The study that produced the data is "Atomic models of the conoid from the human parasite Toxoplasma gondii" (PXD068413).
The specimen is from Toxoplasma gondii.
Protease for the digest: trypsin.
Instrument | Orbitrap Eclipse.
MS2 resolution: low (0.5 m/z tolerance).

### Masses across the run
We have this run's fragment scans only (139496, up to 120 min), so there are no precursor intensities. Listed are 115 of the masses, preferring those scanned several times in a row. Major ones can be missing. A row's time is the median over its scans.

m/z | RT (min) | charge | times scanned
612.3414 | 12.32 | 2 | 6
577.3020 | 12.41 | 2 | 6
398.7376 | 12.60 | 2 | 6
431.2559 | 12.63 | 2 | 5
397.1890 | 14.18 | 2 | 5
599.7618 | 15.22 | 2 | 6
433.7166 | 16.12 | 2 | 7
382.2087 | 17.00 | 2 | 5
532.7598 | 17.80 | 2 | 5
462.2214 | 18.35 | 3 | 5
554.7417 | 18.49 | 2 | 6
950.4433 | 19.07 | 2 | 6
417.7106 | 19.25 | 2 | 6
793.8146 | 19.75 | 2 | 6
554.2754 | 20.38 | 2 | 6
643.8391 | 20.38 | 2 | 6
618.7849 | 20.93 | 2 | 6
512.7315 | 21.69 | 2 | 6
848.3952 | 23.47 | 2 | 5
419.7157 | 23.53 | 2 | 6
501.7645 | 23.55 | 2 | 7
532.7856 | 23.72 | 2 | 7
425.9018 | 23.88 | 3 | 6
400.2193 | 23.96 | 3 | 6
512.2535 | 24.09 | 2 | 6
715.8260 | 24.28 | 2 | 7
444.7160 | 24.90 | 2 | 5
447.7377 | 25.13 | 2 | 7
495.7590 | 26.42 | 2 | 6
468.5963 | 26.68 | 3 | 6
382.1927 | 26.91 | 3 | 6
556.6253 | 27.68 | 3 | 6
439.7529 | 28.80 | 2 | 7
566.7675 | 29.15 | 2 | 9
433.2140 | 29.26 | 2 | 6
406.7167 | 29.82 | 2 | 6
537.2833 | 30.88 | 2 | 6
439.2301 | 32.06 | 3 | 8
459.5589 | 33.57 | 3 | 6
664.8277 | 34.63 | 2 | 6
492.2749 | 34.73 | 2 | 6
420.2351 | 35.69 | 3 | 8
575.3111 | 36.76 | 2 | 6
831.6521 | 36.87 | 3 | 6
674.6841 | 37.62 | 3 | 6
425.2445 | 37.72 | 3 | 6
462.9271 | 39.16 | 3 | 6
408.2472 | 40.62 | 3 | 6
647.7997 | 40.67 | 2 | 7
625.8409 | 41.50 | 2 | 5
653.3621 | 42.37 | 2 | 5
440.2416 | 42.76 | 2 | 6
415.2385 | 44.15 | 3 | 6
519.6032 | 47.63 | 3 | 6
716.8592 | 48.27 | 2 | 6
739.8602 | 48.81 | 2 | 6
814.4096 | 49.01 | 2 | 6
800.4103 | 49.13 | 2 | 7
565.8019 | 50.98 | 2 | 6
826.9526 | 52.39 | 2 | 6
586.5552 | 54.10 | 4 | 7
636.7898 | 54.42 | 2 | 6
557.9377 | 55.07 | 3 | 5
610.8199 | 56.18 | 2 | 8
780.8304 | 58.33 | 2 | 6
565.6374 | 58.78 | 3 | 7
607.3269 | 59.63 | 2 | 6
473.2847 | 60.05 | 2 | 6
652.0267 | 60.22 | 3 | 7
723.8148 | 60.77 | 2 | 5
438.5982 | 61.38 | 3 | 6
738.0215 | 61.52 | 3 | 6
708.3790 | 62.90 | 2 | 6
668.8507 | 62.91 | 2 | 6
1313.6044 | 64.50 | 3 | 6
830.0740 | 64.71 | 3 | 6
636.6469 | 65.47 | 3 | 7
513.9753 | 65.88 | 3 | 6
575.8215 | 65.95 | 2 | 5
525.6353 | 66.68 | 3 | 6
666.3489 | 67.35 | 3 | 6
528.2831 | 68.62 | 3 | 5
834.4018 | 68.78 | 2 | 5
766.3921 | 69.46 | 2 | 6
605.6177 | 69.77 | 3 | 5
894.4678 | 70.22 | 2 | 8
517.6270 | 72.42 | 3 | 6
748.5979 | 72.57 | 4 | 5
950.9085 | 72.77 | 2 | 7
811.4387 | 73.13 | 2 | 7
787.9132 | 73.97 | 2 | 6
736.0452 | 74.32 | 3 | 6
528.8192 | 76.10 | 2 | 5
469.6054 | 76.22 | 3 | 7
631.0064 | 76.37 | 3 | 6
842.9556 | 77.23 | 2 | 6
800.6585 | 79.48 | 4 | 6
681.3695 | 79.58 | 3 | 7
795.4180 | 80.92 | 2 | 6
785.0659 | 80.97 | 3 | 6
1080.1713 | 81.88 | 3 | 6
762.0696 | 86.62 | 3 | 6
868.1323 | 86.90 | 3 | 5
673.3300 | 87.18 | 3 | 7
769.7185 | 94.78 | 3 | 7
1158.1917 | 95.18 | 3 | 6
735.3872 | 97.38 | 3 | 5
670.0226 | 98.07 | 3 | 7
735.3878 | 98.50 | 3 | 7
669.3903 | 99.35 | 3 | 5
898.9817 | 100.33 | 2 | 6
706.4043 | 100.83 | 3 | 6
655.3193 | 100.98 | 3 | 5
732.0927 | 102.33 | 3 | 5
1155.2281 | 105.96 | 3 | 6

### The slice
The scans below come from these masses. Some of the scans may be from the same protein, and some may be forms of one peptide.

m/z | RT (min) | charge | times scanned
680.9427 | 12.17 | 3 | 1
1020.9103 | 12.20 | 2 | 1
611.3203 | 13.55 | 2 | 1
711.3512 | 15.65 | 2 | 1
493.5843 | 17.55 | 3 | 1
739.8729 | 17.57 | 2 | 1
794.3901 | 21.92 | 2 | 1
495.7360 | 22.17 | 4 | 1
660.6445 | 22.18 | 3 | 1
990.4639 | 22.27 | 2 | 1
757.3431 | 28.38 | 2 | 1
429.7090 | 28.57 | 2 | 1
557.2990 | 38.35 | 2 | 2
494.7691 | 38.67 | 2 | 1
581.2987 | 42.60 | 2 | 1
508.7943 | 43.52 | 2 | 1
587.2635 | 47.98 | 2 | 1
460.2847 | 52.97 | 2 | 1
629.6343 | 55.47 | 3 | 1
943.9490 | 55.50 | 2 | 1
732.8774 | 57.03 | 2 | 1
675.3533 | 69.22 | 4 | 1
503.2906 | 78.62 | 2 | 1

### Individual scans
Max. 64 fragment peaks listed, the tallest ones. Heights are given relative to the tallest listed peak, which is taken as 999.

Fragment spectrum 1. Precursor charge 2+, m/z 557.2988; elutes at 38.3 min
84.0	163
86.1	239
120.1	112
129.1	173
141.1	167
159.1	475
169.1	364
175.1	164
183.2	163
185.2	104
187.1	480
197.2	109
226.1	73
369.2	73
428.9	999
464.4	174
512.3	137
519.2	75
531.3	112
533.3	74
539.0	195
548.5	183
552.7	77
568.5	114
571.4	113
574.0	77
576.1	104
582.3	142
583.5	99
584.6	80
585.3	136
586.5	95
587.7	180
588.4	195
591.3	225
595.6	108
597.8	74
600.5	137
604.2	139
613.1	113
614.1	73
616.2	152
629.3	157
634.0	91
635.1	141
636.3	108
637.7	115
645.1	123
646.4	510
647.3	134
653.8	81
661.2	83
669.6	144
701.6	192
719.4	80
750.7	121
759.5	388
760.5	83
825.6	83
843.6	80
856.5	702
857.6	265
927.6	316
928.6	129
Top hit: SVAPLDENLR [high]
Identified fragments:
Imm-L/I: 86.1
a2: 159.1
b2-H2O: 169.1
y1: 175.1
b2: 187.1
y7²⁺: 428.9
y8²⁺: 464.4
y4: 531.3
precursor-H2O²⁺: 548.5
y5: 646.4
y5 iso1: 647.3
y6: 759.5
y6 iso1: 760.5
y7: 856.5
y7 iso1: 857.6
y8: 927.6
y8 iso1: 928.6

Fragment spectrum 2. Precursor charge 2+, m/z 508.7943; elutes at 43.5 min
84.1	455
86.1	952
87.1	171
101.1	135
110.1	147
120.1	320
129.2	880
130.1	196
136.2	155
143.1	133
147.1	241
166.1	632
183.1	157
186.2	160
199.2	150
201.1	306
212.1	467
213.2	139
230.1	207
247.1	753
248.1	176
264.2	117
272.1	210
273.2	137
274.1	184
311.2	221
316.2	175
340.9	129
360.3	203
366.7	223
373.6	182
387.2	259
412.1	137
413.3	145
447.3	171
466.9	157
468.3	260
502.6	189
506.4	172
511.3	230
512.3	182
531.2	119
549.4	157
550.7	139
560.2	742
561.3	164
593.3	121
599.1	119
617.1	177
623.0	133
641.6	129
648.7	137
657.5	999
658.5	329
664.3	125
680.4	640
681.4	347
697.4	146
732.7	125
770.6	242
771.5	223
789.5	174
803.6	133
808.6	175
Top hit: VM[Oxidation]IPLSNVK [high]
Identified fragments:
Imm-L/I: 86.1
y1-H2O: 129.2
y1: 147.1
b2: 247.1
b3 or y3: 360.3
y4: 447.3
y5: 560.2
y5 iso1: 561.3
y6: 657.5
y6 iso1: 658.5
y7: 770.6

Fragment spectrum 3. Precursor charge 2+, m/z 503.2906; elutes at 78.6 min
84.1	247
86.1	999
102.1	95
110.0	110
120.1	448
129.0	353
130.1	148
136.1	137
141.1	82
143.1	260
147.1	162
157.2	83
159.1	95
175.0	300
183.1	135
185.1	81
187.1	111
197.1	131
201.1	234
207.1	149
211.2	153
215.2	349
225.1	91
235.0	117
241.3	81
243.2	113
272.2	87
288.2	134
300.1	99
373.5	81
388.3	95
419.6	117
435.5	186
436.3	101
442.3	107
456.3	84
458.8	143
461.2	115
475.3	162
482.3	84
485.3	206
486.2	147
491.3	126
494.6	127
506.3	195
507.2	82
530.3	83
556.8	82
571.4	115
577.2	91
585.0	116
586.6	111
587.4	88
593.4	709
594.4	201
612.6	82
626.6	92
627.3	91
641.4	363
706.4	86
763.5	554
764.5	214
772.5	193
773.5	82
Top hit: ELGLSAFLR [high]
Identified fragments:
Imm-L/I: 86.1
a1: 102.1
Imm-F: 120.1
y1: 175.0
a2: 215.2
b2-H2O: 225.1
b2: 243.2
a3: 272.2
y2: 288.2
b3: 300.1
y3: 435.5
b5-H2O: 482.3
precursor-H2O²⁺: 494.6
y4: 506.3
y4 iso1: 507.2
b6: 571.4
y5: 593.4
y5 iso1: 594.4
y6: 706.4
y7: 763.5
y7 iso1: 764.5

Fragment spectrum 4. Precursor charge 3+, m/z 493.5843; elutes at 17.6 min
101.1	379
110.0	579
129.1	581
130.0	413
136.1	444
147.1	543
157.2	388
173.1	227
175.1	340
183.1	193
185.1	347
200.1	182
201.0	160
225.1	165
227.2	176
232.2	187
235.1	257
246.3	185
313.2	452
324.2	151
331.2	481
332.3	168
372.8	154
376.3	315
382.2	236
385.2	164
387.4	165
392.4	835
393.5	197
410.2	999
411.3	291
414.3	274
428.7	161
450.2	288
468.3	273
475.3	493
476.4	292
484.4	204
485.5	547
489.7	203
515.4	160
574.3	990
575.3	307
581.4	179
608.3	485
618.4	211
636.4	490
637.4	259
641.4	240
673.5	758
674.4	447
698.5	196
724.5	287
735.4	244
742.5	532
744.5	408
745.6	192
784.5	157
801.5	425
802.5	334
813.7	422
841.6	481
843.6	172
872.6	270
Top hit: HSGGAPEVYIHPSK [high]
Identified fragments:
Imm-H: 110.0
y1-H2O: 129.1
Imm-Y: 136.1
y1: 147.1
b2: 225.1
y3: 331.2
y6²⁺: 372.8
a5: 382.2
b5: 410.2
b5 iso1: 411.3
y4: 468.3
y5: 581.4
b7: 636.4
b7 iso1: 637.4
b8: 735.4
y6: 744.5
y6 iso1: 745.6
y7: 843.6

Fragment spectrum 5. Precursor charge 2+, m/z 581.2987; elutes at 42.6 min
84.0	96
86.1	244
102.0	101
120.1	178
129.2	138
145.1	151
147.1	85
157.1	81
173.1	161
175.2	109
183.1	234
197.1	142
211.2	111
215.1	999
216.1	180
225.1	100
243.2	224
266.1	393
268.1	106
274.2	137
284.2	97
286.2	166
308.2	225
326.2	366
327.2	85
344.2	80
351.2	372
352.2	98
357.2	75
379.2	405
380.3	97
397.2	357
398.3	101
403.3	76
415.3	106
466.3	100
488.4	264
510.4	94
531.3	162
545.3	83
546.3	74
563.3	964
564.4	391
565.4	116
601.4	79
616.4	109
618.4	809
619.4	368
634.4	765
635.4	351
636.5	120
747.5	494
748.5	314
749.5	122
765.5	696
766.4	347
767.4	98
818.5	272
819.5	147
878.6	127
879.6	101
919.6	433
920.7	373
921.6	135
Top hit: EGPLFSQEVR [high]
Identified fragments:
Imm-L/I: 86.1
a1: 102.0
Imm-F: 120.1
y1-H2O: 157.1
y1: 175.2
b3-H2O: 266.1
y2: 274.2
b3: 284.2
b4-H2O: 379.2
b4-H2O iso1: 380.3
b4: 397.2
b4 iso1: 398.3
y3: 403.3
y8²⁺: 488.4
y4: 531.3
y5-NH3: 601.4
y5: 618.4
y5 iso1: 619.4
y6: 765.5
y6 iso1: 766.4
y7: 878.6

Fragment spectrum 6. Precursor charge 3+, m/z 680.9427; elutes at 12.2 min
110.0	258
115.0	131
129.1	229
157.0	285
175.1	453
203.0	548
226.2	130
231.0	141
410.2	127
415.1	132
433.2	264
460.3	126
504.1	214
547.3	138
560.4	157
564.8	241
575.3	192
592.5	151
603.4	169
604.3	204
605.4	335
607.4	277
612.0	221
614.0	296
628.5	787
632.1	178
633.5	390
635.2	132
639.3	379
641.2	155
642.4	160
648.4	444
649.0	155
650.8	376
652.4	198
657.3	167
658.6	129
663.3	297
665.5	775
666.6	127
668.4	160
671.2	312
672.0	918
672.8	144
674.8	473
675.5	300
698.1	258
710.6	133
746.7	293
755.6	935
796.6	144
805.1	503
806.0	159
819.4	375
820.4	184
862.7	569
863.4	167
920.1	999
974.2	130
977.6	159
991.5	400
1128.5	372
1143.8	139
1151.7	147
Top hit: SDDDVDEHHGDSQGSGVER [high]
Identified fragments:
Imm-H: 110.0
y1 or a2: 175.1
b2: 203.0
y8²⁺: 410.2
b4-H2O: 415.1
b4: 433.2
y4: 460.3
y14³⁺ or a5: 504.1
y5: 547.3
y11²⁺: 564.8
y16³⁺: 575.3
y6: 604.3
b11²⁺: 612.0
y12²⁺: 633.5
y13²⁺: 698.1
y14²⁺: 755.6
y15²⁺: 805.1
y8: 819.4
y8 iso1: 820.4
y16²⁺: 862.7
y17²⁺: 920.1
y18²⁺: 977.6
y10: 991.5
y11: 1128.5

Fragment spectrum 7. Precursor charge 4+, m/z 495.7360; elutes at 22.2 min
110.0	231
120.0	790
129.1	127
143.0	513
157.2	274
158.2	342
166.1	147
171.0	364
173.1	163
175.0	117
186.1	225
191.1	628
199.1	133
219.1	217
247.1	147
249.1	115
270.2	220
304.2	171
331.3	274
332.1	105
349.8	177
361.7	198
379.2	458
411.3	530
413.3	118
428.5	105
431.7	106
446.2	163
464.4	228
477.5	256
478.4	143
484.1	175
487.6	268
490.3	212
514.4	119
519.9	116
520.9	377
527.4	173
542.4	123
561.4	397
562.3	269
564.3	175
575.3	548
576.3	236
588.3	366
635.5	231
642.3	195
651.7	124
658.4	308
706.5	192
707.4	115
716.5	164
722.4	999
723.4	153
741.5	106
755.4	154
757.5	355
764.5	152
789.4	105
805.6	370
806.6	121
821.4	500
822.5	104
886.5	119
Top hit: AFALQHEETPTGHAGEER [high]
Identified fragments:
Imm-H: 110.0
Imm-F: 120.0
y1-H2O: 157.2
y1: 175.0
a2: 191.1
b2: 219.1
y2: 304.2
y6²⁺: 349.8
y9²⁺: 477.5
y13³⁺: 484.1
y4: 490.3
b9²⁺ or b5-NH3: 514.4
y5: 561.4
y16³⁺: 588.3
y7: 755.4
y14²⁺: 789.4

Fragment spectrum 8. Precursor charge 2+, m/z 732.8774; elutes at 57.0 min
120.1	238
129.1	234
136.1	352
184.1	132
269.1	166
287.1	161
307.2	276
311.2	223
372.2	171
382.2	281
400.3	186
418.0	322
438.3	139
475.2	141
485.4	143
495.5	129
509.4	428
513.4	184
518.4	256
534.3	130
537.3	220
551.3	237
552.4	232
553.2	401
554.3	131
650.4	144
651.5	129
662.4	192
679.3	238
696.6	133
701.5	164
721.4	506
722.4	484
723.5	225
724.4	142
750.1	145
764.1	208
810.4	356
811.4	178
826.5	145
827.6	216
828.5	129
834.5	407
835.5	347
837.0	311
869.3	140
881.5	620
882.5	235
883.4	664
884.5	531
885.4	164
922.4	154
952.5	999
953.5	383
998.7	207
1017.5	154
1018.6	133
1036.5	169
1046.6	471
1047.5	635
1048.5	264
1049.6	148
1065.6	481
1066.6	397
Top hit: AGASLLAAC[Carbamidomethyl]LSSTSR [high]
Identified fragments:
b2: 129.1
b4-H2O: 269.1
b4: 287.1
a5: 372.2
b5-H2O: 382.2
b5: 400.3
a6: 485.4
b6: 513.4
y5: 537.3
y6: 650.4
y7: 810.4
y7 iso1: 811.4
y8: 881.5
y8 iso1: 882.5
y9: 952.5
y9 iso1: 953.5
y10: 1065.6
y10 iso1: 1066.6

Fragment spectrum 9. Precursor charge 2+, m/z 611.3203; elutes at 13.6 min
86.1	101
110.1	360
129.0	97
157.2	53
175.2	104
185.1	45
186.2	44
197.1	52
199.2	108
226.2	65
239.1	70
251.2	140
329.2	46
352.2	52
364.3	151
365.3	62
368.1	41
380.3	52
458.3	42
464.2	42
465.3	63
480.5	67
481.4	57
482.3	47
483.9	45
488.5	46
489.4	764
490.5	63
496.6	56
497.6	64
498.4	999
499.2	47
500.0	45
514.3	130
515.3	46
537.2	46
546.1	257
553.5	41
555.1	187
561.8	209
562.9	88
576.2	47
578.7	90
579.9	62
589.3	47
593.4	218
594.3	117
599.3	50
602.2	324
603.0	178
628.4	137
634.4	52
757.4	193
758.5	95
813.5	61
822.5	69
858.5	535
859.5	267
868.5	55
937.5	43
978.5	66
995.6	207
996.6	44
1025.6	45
Top hit: ILHTENPQGGR [high]
Identified fragments:
Imm-H: 110.1
y1-H2O: 157.2
y1: 175.2
a2: 199.2
b3: 364.3
b4: 465.3
y9-H2O²⁺: 489.4
y9²⁺: 498.4
y5: 514.3
y5 iso1: 515.3
y10²⁺: 555.1
precursor-H2O²⁺: 602.2
y6: 628.4
y7: 757.4
y7 iso1: 758.5
y8: 858.5
y8 iso1: 859.5
y9-NH3: 978.5
y9: 995.6
y9 iso1: 996.6

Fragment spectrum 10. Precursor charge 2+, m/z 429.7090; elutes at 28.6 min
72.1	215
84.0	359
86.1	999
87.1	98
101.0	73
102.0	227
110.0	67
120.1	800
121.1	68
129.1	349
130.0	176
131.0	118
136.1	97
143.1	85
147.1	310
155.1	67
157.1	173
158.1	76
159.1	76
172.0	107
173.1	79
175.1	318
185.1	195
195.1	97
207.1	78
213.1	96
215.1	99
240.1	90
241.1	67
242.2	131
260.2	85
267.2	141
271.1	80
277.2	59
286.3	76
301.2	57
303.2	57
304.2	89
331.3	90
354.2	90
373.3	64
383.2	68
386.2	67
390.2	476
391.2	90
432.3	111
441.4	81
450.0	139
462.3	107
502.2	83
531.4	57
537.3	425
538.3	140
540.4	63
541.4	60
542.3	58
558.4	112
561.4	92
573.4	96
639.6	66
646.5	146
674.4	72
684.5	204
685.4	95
Top hit: SSFFSAGR [fairly high]
Identified fragments:
Imm-F: 120.1
a2: 147.1
b2-H2O: 157.1
b2 or y1: 175.1
y2-NH3: 215.1
y3: 303.2
b3-H2O: 304.2
y4-NH3: 373.3
y7²⁺: 386.2
y4: 390.2
y4 iso1: 391.2
y5: 537.3

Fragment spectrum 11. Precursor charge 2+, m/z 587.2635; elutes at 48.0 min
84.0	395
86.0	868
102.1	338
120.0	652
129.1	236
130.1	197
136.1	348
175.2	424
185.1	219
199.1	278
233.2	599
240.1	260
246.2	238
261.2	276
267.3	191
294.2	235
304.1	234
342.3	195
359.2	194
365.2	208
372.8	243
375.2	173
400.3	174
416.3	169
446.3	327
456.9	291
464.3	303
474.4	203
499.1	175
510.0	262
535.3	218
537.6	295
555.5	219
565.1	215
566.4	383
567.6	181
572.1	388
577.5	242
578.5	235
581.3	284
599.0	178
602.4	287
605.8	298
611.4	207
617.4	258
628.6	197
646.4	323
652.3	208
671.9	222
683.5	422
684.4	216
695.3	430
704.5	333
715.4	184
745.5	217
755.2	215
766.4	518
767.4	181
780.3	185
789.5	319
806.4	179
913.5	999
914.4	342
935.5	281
Top hit: LFFAC[Carbamidomethyl]C[Carbamidomethyl]EAR [high]
Identified fragments:
Imm-F: 120.0
y1: 175.2
a2: 233.2
y2: 246.2
b2: 261.2
y3: 375.2
y4: 535.3
y5: 695.3
y6: 766.4
y6 iso1: 767.4
y7: 913.5
y7 iso1: 914.4

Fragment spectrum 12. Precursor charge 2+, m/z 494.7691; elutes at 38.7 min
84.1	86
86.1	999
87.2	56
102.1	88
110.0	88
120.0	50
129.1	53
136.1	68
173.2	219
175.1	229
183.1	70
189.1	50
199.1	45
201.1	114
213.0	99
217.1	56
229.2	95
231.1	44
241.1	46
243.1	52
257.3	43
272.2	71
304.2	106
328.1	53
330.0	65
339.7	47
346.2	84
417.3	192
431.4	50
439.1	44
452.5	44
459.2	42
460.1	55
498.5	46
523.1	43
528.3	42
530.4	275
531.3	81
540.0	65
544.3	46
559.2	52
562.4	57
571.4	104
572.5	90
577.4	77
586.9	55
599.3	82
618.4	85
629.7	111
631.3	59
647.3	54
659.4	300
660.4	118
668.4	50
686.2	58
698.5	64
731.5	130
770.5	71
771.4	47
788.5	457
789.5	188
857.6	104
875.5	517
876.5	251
Top hit: LSEELLER [high]
Identified fragments:
a2: 173.2
y1: 175.1
b2-H2O: 183.1
b2: 201.1
y2: 304.2
y3: 417.3
b4: 459.2
y4: 530.4
y4 iso1: 531.3
y5: 659.4
y5 iso1: 660.4
y6-H2O: 770.5
y6: 788.5
y6 iso1: 789.5
y7: 875.5
y7 iso1: 876.5

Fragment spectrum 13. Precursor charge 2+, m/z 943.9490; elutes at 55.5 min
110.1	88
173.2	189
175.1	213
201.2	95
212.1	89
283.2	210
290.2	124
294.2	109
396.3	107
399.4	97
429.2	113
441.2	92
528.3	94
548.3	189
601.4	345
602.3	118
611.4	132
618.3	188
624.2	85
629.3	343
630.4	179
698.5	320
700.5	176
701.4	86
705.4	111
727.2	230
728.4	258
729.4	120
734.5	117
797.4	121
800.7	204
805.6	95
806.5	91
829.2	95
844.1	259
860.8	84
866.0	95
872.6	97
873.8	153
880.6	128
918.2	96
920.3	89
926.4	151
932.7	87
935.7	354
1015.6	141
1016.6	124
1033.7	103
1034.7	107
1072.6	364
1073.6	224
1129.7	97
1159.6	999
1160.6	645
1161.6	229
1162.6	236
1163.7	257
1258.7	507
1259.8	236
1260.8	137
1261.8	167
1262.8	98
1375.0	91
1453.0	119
Top hit: SISFGHVSGPLAADEEDR [high]
Identified fragments:
Imm-H: 110.1
a2: 173.2
y1: 175.1
b2: 201.2
y2: 290.2
y4: 548.3
a6: 601.4
b6-H2O: 611.4
b6: 629.3
b6 iso1: 630.4
y13²⁺: 698.5
y14²⁺: 727.2
b7: 728.4
b7 iso1: 729.4
y6: 734.5
b8-H2O: 797.4
y15²⁺: 800.7
y16²⁺: 844.1
b9: 872.6
y9: 1015.6
y10: 1072.6
y10 iso1: 1073.6
y11: 1159.6
y11 iso1: 1160.6
y12: 1258.7
y12 iso1: 1259.8

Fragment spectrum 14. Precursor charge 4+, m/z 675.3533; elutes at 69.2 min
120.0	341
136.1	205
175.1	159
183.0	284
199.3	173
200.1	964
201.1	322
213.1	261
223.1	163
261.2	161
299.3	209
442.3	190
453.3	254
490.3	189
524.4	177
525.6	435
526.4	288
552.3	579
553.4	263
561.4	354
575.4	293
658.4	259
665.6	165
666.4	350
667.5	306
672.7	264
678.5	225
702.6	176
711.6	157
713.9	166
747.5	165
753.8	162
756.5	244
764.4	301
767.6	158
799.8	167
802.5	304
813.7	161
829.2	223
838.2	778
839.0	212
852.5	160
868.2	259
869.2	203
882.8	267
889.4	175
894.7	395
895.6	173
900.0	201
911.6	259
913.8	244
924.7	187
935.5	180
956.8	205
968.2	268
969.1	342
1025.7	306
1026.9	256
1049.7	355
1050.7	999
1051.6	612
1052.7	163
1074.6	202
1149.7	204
Top hit: QRPAVPDFLYRPPC[Carbamidomethyl]QAQLAEVSR [high]
Identified fragments:
Imm-F: 120.0
Imm-Y: 136.1
y1: 175.1
b4: 453.3
y4: 490.3
a5: 524.4
b5: 552.3
b5 iso1: 553.4
y5: 561.4
b11²⁺: 672.7
y12²⁺: 678.5
b7-NH3 or y13-H2O²⁺: 747.5
y13²⁺: 756.5
b7: 764.4
y7: 802.5
y14²⁺: 838.2
y15²⁺: 894.7
b8: 911.6
b15²⁺: 913.8
y16²⁺: 968.2
y17²⁺: 1025.7

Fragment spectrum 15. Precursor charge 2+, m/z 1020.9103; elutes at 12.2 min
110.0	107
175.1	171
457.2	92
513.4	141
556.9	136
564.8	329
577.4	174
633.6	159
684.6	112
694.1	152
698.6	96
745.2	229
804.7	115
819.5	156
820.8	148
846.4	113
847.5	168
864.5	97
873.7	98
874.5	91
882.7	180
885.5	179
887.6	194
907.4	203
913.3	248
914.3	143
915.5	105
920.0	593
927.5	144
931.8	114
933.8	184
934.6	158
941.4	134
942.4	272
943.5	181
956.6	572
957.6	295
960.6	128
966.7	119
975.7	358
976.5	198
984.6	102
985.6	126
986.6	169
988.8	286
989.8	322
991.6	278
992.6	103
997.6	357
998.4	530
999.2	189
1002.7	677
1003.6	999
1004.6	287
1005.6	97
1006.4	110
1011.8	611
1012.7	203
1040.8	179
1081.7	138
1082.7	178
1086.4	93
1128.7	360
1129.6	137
The same neutral mass as scan 6, at another charge and at about the same time. Recurring here: scan 6's y8, y10, y11, y11²⁺, y12²⁺ and y17²⁺.
Top hit: SDDDVDEHHGDSQGSGVER [fairly high]
Identified fragments:
Imm-H: 110.0
y1 or a2: 175.1
y11²⁺: 564.8
y12²⁺: 633.6
y8: 819.5
a8: 885.5
b8: 913.3
b8 iso1: 914.3
y17²⁺: 920.0
y10: 991.6
y10 iso1: 992.6
precursor-H2O²⁺: 1011.8
y11: 1128.7
y11 iso1: 1129.6

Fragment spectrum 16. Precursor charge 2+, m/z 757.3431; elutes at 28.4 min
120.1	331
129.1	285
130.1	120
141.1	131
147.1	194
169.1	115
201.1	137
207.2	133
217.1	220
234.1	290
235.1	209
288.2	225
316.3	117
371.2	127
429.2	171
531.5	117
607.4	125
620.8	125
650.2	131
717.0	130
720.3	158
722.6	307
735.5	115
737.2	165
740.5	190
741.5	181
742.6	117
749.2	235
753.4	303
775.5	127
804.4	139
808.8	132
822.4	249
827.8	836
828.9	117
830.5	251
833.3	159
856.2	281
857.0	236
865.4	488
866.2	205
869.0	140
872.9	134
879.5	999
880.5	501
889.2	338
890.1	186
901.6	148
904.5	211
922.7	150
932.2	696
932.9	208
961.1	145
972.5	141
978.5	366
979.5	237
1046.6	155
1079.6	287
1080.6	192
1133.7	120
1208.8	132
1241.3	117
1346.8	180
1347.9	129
Top hit: FSAETVGSETSGEGR [high]
Identified fragments:
a2: 207.2
b2-H2O: 217.1
b2: 235.1
b3-H2O: 288.2
y7: 735.5
y8-H2O: 804.4
y8: 822.4
y9: 879.5
y9 iso1: 880.5
y10: 978.5
y10 iso1: 979.5
y11: 1079.6
y11 iso1: 1080.6

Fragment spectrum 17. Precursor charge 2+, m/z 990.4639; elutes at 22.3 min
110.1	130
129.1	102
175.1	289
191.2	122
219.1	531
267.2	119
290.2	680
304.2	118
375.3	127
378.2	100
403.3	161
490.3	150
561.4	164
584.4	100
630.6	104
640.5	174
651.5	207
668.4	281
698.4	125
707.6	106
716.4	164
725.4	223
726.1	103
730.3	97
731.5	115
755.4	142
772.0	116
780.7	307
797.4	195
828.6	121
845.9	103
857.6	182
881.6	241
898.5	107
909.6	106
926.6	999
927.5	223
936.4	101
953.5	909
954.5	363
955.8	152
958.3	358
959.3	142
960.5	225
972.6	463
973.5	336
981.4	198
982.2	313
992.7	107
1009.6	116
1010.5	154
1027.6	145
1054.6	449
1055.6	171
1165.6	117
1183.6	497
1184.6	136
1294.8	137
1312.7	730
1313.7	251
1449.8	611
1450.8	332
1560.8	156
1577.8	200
The same neutral mass as scan 7, at another charge and at about the same time. Recurring here: scan 7's b2, y1, y2, y4, y5 and y7.
Top hit: AFALQHEETPTGHAGEER [high]
Identified fragments:
Imm-H: 110.1
y1: 175.1
a2: 191.2
b2: 219.1
b3: 290.2
y2: 304.2
a4: 375.3
b4: 403.3
y4: 490.3
y5: 561.4
a6: 640.5
b6-NH3: 651.5
b6: 668.4
y6: 698.4
y13²⁺: 725.4
y7: 755.4
b7: 797.4
y16²⁺: 881.6
a8: 898.5
b8-NH3: 909.6
b8: 926.6
b8 iso1: 927.5
y9: 953.5
y9 iso1: 954.5
precursor-H2O²⁺: 981.4
b9-H2O: 1009.6
b9-NH3: 1010.5
b9: 1027.6
y10: 1054.6
y10 iso1: 1055.6
y11-H2O: 1165.6
y11: 1183.6
y11 iso1: 1184.6
y12-H2O: 1294.8
y12: 1312.7
y12 iso1: 1313.7
y13: 1449.8
y13 iso1: 1450.8
y14-NH3: 1560.8
y14: 1577.8

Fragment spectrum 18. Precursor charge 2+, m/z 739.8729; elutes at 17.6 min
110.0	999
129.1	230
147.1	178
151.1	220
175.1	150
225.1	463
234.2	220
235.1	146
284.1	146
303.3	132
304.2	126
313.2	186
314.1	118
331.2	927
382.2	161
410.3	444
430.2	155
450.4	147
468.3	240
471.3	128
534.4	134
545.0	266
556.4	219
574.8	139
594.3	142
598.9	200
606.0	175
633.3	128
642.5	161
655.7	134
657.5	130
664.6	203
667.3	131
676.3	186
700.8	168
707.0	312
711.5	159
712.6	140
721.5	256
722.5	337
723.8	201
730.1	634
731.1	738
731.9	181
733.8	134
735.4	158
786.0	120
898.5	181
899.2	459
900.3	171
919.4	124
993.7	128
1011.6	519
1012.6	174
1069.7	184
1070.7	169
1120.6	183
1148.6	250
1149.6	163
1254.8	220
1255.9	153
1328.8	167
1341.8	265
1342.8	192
Same neutral mass as scan 4, at another charge and at about the same time. Shared peaks include scan 4's b2, b5, b8, y1, y3 and y4.
Top hit: HSGGAPEVYIHPSK [high]
Identified fragments:
y1-H2O: 129.1
y1: 147.1
b2: 225.1
y2: 234.2
y3: 331.2
a5: 382.2
b5: 410.3
y4: 468.3
precursor-H2O²⁺: 731.1
b8: 735.4
b9: 898.5
b10: 1011.6
b10 iso1: 1012.6
y9: 1069.7
a11: 1120.6
b11: 1148.6
b11 iso1: 1149.6
y12: 1254.8
y12 iso1: 1255.9
y13: 1341.8
y13 iso1: 1342.8

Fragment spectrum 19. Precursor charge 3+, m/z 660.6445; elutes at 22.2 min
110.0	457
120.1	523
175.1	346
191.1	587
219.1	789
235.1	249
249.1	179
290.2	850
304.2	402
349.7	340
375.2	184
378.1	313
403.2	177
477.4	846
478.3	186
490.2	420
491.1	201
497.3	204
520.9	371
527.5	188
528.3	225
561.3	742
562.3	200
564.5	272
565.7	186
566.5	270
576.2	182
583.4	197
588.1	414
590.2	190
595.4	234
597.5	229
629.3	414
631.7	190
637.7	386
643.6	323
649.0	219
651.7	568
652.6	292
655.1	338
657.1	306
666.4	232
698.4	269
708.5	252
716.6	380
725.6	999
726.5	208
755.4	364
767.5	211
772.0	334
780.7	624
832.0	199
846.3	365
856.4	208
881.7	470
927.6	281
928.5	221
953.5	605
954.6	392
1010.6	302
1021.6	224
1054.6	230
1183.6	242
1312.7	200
Same neutral mass as scan 17, in a different charge state and at about the same time. The peaks in common include scan 17's y6, y7, y9, y10, y11, y12, y13²⁺ and y16²⁺.
Top hit: AFALQHEETPTGHAGEER [high]
Identified fragments:
Imm-H: 110.0
Imm-F: 120.1
y1: 175.1
a2: 191.1
b2: 219.1
b3: 290.2
y2: 304.2
y6²⁺: 349.7
a4: 375.2
b4: 403.2
y9²⁺: 477.4
y4: 490.2
y5: 561.3
y5 iso1: 562.3
y15³⁺: 564.5
y11-H2O²⁺: 583.4
y16³⁺: 588.1
precursor-H2O³⁺: 655.1
y12²⁺: 657.1
y6: 698.4
y13²⁺: 725.6
y7: 755.4
y15²⁺: 846.3
y8: 856.4
y16²⁺: 881.7
y9: 953.5
y9 iso1: 954.6
y10: 1054.6
y11: 1183.6
y12: 1312.7

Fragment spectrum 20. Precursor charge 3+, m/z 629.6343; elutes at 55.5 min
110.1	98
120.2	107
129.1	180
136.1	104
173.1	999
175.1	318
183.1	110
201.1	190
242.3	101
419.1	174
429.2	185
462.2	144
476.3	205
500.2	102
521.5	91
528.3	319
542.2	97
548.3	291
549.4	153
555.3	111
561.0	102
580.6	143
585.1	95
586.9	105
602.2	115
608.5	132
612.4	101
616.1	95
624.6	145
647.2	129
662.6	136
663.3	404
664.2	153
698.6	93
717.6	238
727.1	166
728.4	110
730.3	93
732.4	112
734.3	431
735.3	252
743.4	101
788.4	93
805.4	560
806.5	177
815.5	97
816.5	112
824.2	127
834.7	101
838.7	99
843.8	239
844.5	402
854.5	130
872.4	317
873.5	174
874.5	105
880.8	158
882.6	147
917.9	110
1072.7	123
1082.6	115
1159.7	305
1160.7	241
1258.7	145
Same neutral mass as scan 13, at another charge and at about the same time. The peaks in common include that scan's y1, y4, y6, y11, y12, y13²⁺, y14²⁺ and y16²⁺.
Top hit: SISFGHVSGPLAADEEDR [high]
Identified fragments:
Imm-H: 110.1
Imm-F: 120.2
a2: 173.1
y1: 175.1
b2-H2O: 183.1
b2: 201.1
y3: 419.1
b10-H2O²⁺: 476.3
y4: 548.3
y11²⁺: 580.6
y5: 663.3
y5 iso1: 664.2
y13²⁺: 698.6
y14²⁺: 727.1
b7: 728.4
y6: 734.3
y6 iso1: 735.3
y7: 805.4
y7 iso1: 806.5
b8: 815.5
y16²⁺: 843.8
b9: 872.4
b9 iso1: 873.5
b11: 1082.6
y11: 1159.7
y11 iso1: 1160.7
y12: 1258.7

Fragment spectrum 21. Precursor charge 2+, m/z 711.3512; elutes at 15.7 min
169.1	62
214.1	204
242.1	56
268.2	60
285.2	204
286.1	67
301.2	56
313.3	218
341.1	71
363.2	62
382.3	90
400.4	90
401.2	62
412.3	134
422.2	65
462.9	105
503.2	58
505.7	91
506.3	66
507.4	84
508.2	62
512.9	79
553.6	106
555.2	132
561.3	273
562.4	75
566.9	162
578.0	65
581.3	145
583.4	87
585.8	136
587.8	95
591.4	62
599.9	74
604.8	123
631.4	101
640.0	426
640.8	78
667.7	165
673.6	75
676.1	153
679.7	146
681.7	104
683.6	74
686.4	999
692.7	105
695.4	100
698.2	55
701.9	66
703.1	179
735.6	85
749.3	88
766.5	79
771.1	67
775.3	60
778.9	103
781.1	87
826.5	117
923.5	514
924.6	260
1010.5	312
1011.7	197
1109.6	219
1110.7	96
Top hit: AAAVVSPAGHPC[Carbamidomethyl]ER [high]
Identified fragments:
b3: 214.1
b4: 313.3
b5: 412.3
y4: 561.3
y4 iso1: 562.4
y11²⁺: 604.8
y13²⁺: 676.1
y7: 826.5
y8: 923.5
y8 iso1: 924.6
y9: 1010.5
y9 iso1: 1011.7
y10: 1109.6
y10 iso1: 1110.7

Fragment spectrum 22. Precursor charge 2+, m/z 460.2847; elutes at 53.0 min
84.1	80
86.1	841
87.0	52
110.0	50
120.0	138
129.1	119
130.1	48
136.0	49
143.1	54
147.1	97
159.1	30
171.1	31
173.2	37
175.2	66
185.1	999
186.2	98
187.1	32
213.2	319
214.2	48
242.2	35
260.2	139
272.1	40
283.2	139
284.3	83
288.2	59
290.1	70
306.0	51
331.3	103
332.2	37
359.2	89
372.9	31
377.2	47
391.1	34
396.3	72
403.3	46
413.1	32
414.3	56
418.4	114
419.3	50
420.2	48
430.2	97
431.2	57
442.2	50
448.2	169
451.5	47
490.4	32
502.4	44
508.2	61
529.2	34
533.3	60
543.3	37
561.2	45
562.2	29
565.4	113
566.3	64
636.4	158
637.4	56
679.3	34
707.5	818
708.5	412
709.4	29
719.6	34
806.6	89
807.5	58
Top hit: LVAAFSALK [high]
Identified fragments:
Imm-F: 120.0
y1-H2O: 129.1
y1: 147.1
a2: 185.1
b2: 213.2
y2: 260.2
y5²⁺: 283.2
b3: 284.3
y3: 331.3
y4: 418.4
b5: 502.4
y5: 565.4
y6: 636.4
y6 iso1: 637.4
y7: 707.5
y7 iso1: 708.5
y8: 806.6
y8 iso1: 807.5

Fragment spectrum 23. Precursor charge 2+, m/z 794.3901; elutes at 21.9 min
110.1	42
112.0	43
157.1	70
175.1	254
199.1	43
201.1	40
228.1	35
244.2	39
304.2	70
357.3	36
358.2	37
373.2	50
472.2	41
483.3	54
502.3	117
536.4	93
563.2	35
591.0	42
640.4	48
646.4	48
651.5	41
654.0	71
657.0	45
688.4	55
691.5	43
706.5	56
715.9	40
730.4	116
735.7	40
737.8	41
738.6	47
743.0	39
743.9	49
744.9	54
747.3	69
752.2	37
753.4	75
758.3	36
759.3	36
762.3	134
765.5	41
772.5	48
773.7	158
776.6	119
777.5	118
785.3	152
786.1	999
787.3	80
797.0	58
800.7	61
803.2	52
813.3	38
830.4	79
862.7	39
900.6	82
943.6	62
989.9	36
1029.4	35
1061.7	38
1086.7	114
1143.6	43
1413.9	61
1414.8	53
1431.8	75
Top hit: RSEEGEAAIAGAAAER [high]
Identified fragments:
y1-H2O: 157.1
y1: 175.1
b2: 244.2
y2: 304.2
y3-H2O: 357.3
b3: 373.2
b4: 502.3
b11²⁺: 536.4
b6: 688.4
precursor-H2O²⁺: 785.3
b8: 830.4
y10: 900.6
b9: 943.6
y12: 1086.7
y15: 1431.8

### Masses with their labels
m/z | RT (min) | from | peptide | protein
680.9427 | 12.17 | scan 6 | SDDDVDEHHGDSQGSGVER | Uncharacterized protein (S8F9P9)
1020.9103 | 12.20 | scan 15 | SDDDVDEHHGDSQGSGVER | Uncharacterized protein (S8F9P9)
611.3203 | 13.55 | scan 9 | ILHTENPQGGR | Uncharacterized protein (S8F9P9)
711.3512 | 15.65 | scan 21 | AAAVVSPAGHPC[Carbamidomethyl]ER | Uncharacterized protein (S8F9P9)
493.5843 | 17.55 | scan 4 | HSGGAPEVYIHPSK | Uncharacterized protein (S8F9P9)
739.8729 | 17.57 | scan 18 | HSGGAPEVYIHPSK | Uncharacterized protein (S8F9P9)
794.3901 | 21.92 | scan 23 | RSEEGEAAIAGAAAER | Uncharacterized protein (S8F9P9)
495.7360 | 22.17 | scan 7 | AFALQHEETPTGHAGEER | Uncharacterized protein (S8F9P9)
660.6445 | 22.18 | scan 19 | AFALQHEETPTGHAGEER | Uncharacterized protein (S8F9P9)
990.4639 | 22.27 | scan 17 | AFALQHEETPTGHAGEER | Uncharacterized protein (S8F9P9)
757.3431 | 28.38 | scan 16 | FSAETVGSETSGEGR | Uncharacterized protein (S8F9P9)
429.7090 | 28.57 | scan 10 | SSFFSAGR | Uncharacterized protein (S8F9P9)
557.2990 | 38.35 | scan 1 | SVAPLDENLR | Uncharacterized protein (S8F9P9)
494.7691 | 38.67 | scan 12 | LSEELLER | Uncharacterized protein (S8F9P9)
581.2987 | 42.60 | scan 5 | EGPLFSQEVR | Uncharacterized protein (S8F9P9)
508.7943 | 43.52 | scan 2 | VM[Oxidation]IPLSNVK | Uncharacterized protein (S8F9P9)
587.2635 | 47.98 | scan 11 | LFFAC[Carbamidomethyl]C[Carbamidomethyl]EAR | Uncharacterized protein (S8F9P9)
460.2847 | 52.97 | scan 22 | LVAAFSALK | Uncharacterized protein (S8F9P9)
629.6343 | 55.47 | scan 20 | SISFGHVSGPLAADEEDR | Uncharacterized protein (S8F9P9)
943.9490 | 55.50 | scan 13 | SISFGHVSGPLAADEEDR | Uncharacterized protein (S8F9P9)
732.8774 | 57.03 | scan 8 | AGASLLAAC[Carbamidomethyl]LSSTSR | Uncharacterized protein (S8F9P9)
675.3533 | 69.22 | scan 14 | QRPAVPDFLYRPPC[Carbamidomethyl]QAQLAEVSR | Uncharacterized protein (S8F9P9)
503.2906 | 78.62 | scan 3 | ELGLSAFLR | Uncharacterized protein (S8F9P9)

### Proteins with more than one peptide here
- Scans 1, 2, 3, 4, 5, 6, 7, 8, 9, 10, 11, 12, 13, 14, 15, 16, 17, 18, 19, 20, 21, 22 and 23: 18 peptides of Uncharacterized protein (TGME49_319900, S8F9P9). These scans cover residues 966-975, 1015-1032, 1085-1100, 1125-1132, 1136-1154, 1160-1173, 1250-1268, 1284-1294, 1326-1348, 1362-1370, 1602-1610, 1700-1708, 1722-1736, 1842-1855, 1882-1889, 1937-1954 and 1971-1985 of its 2425 residues.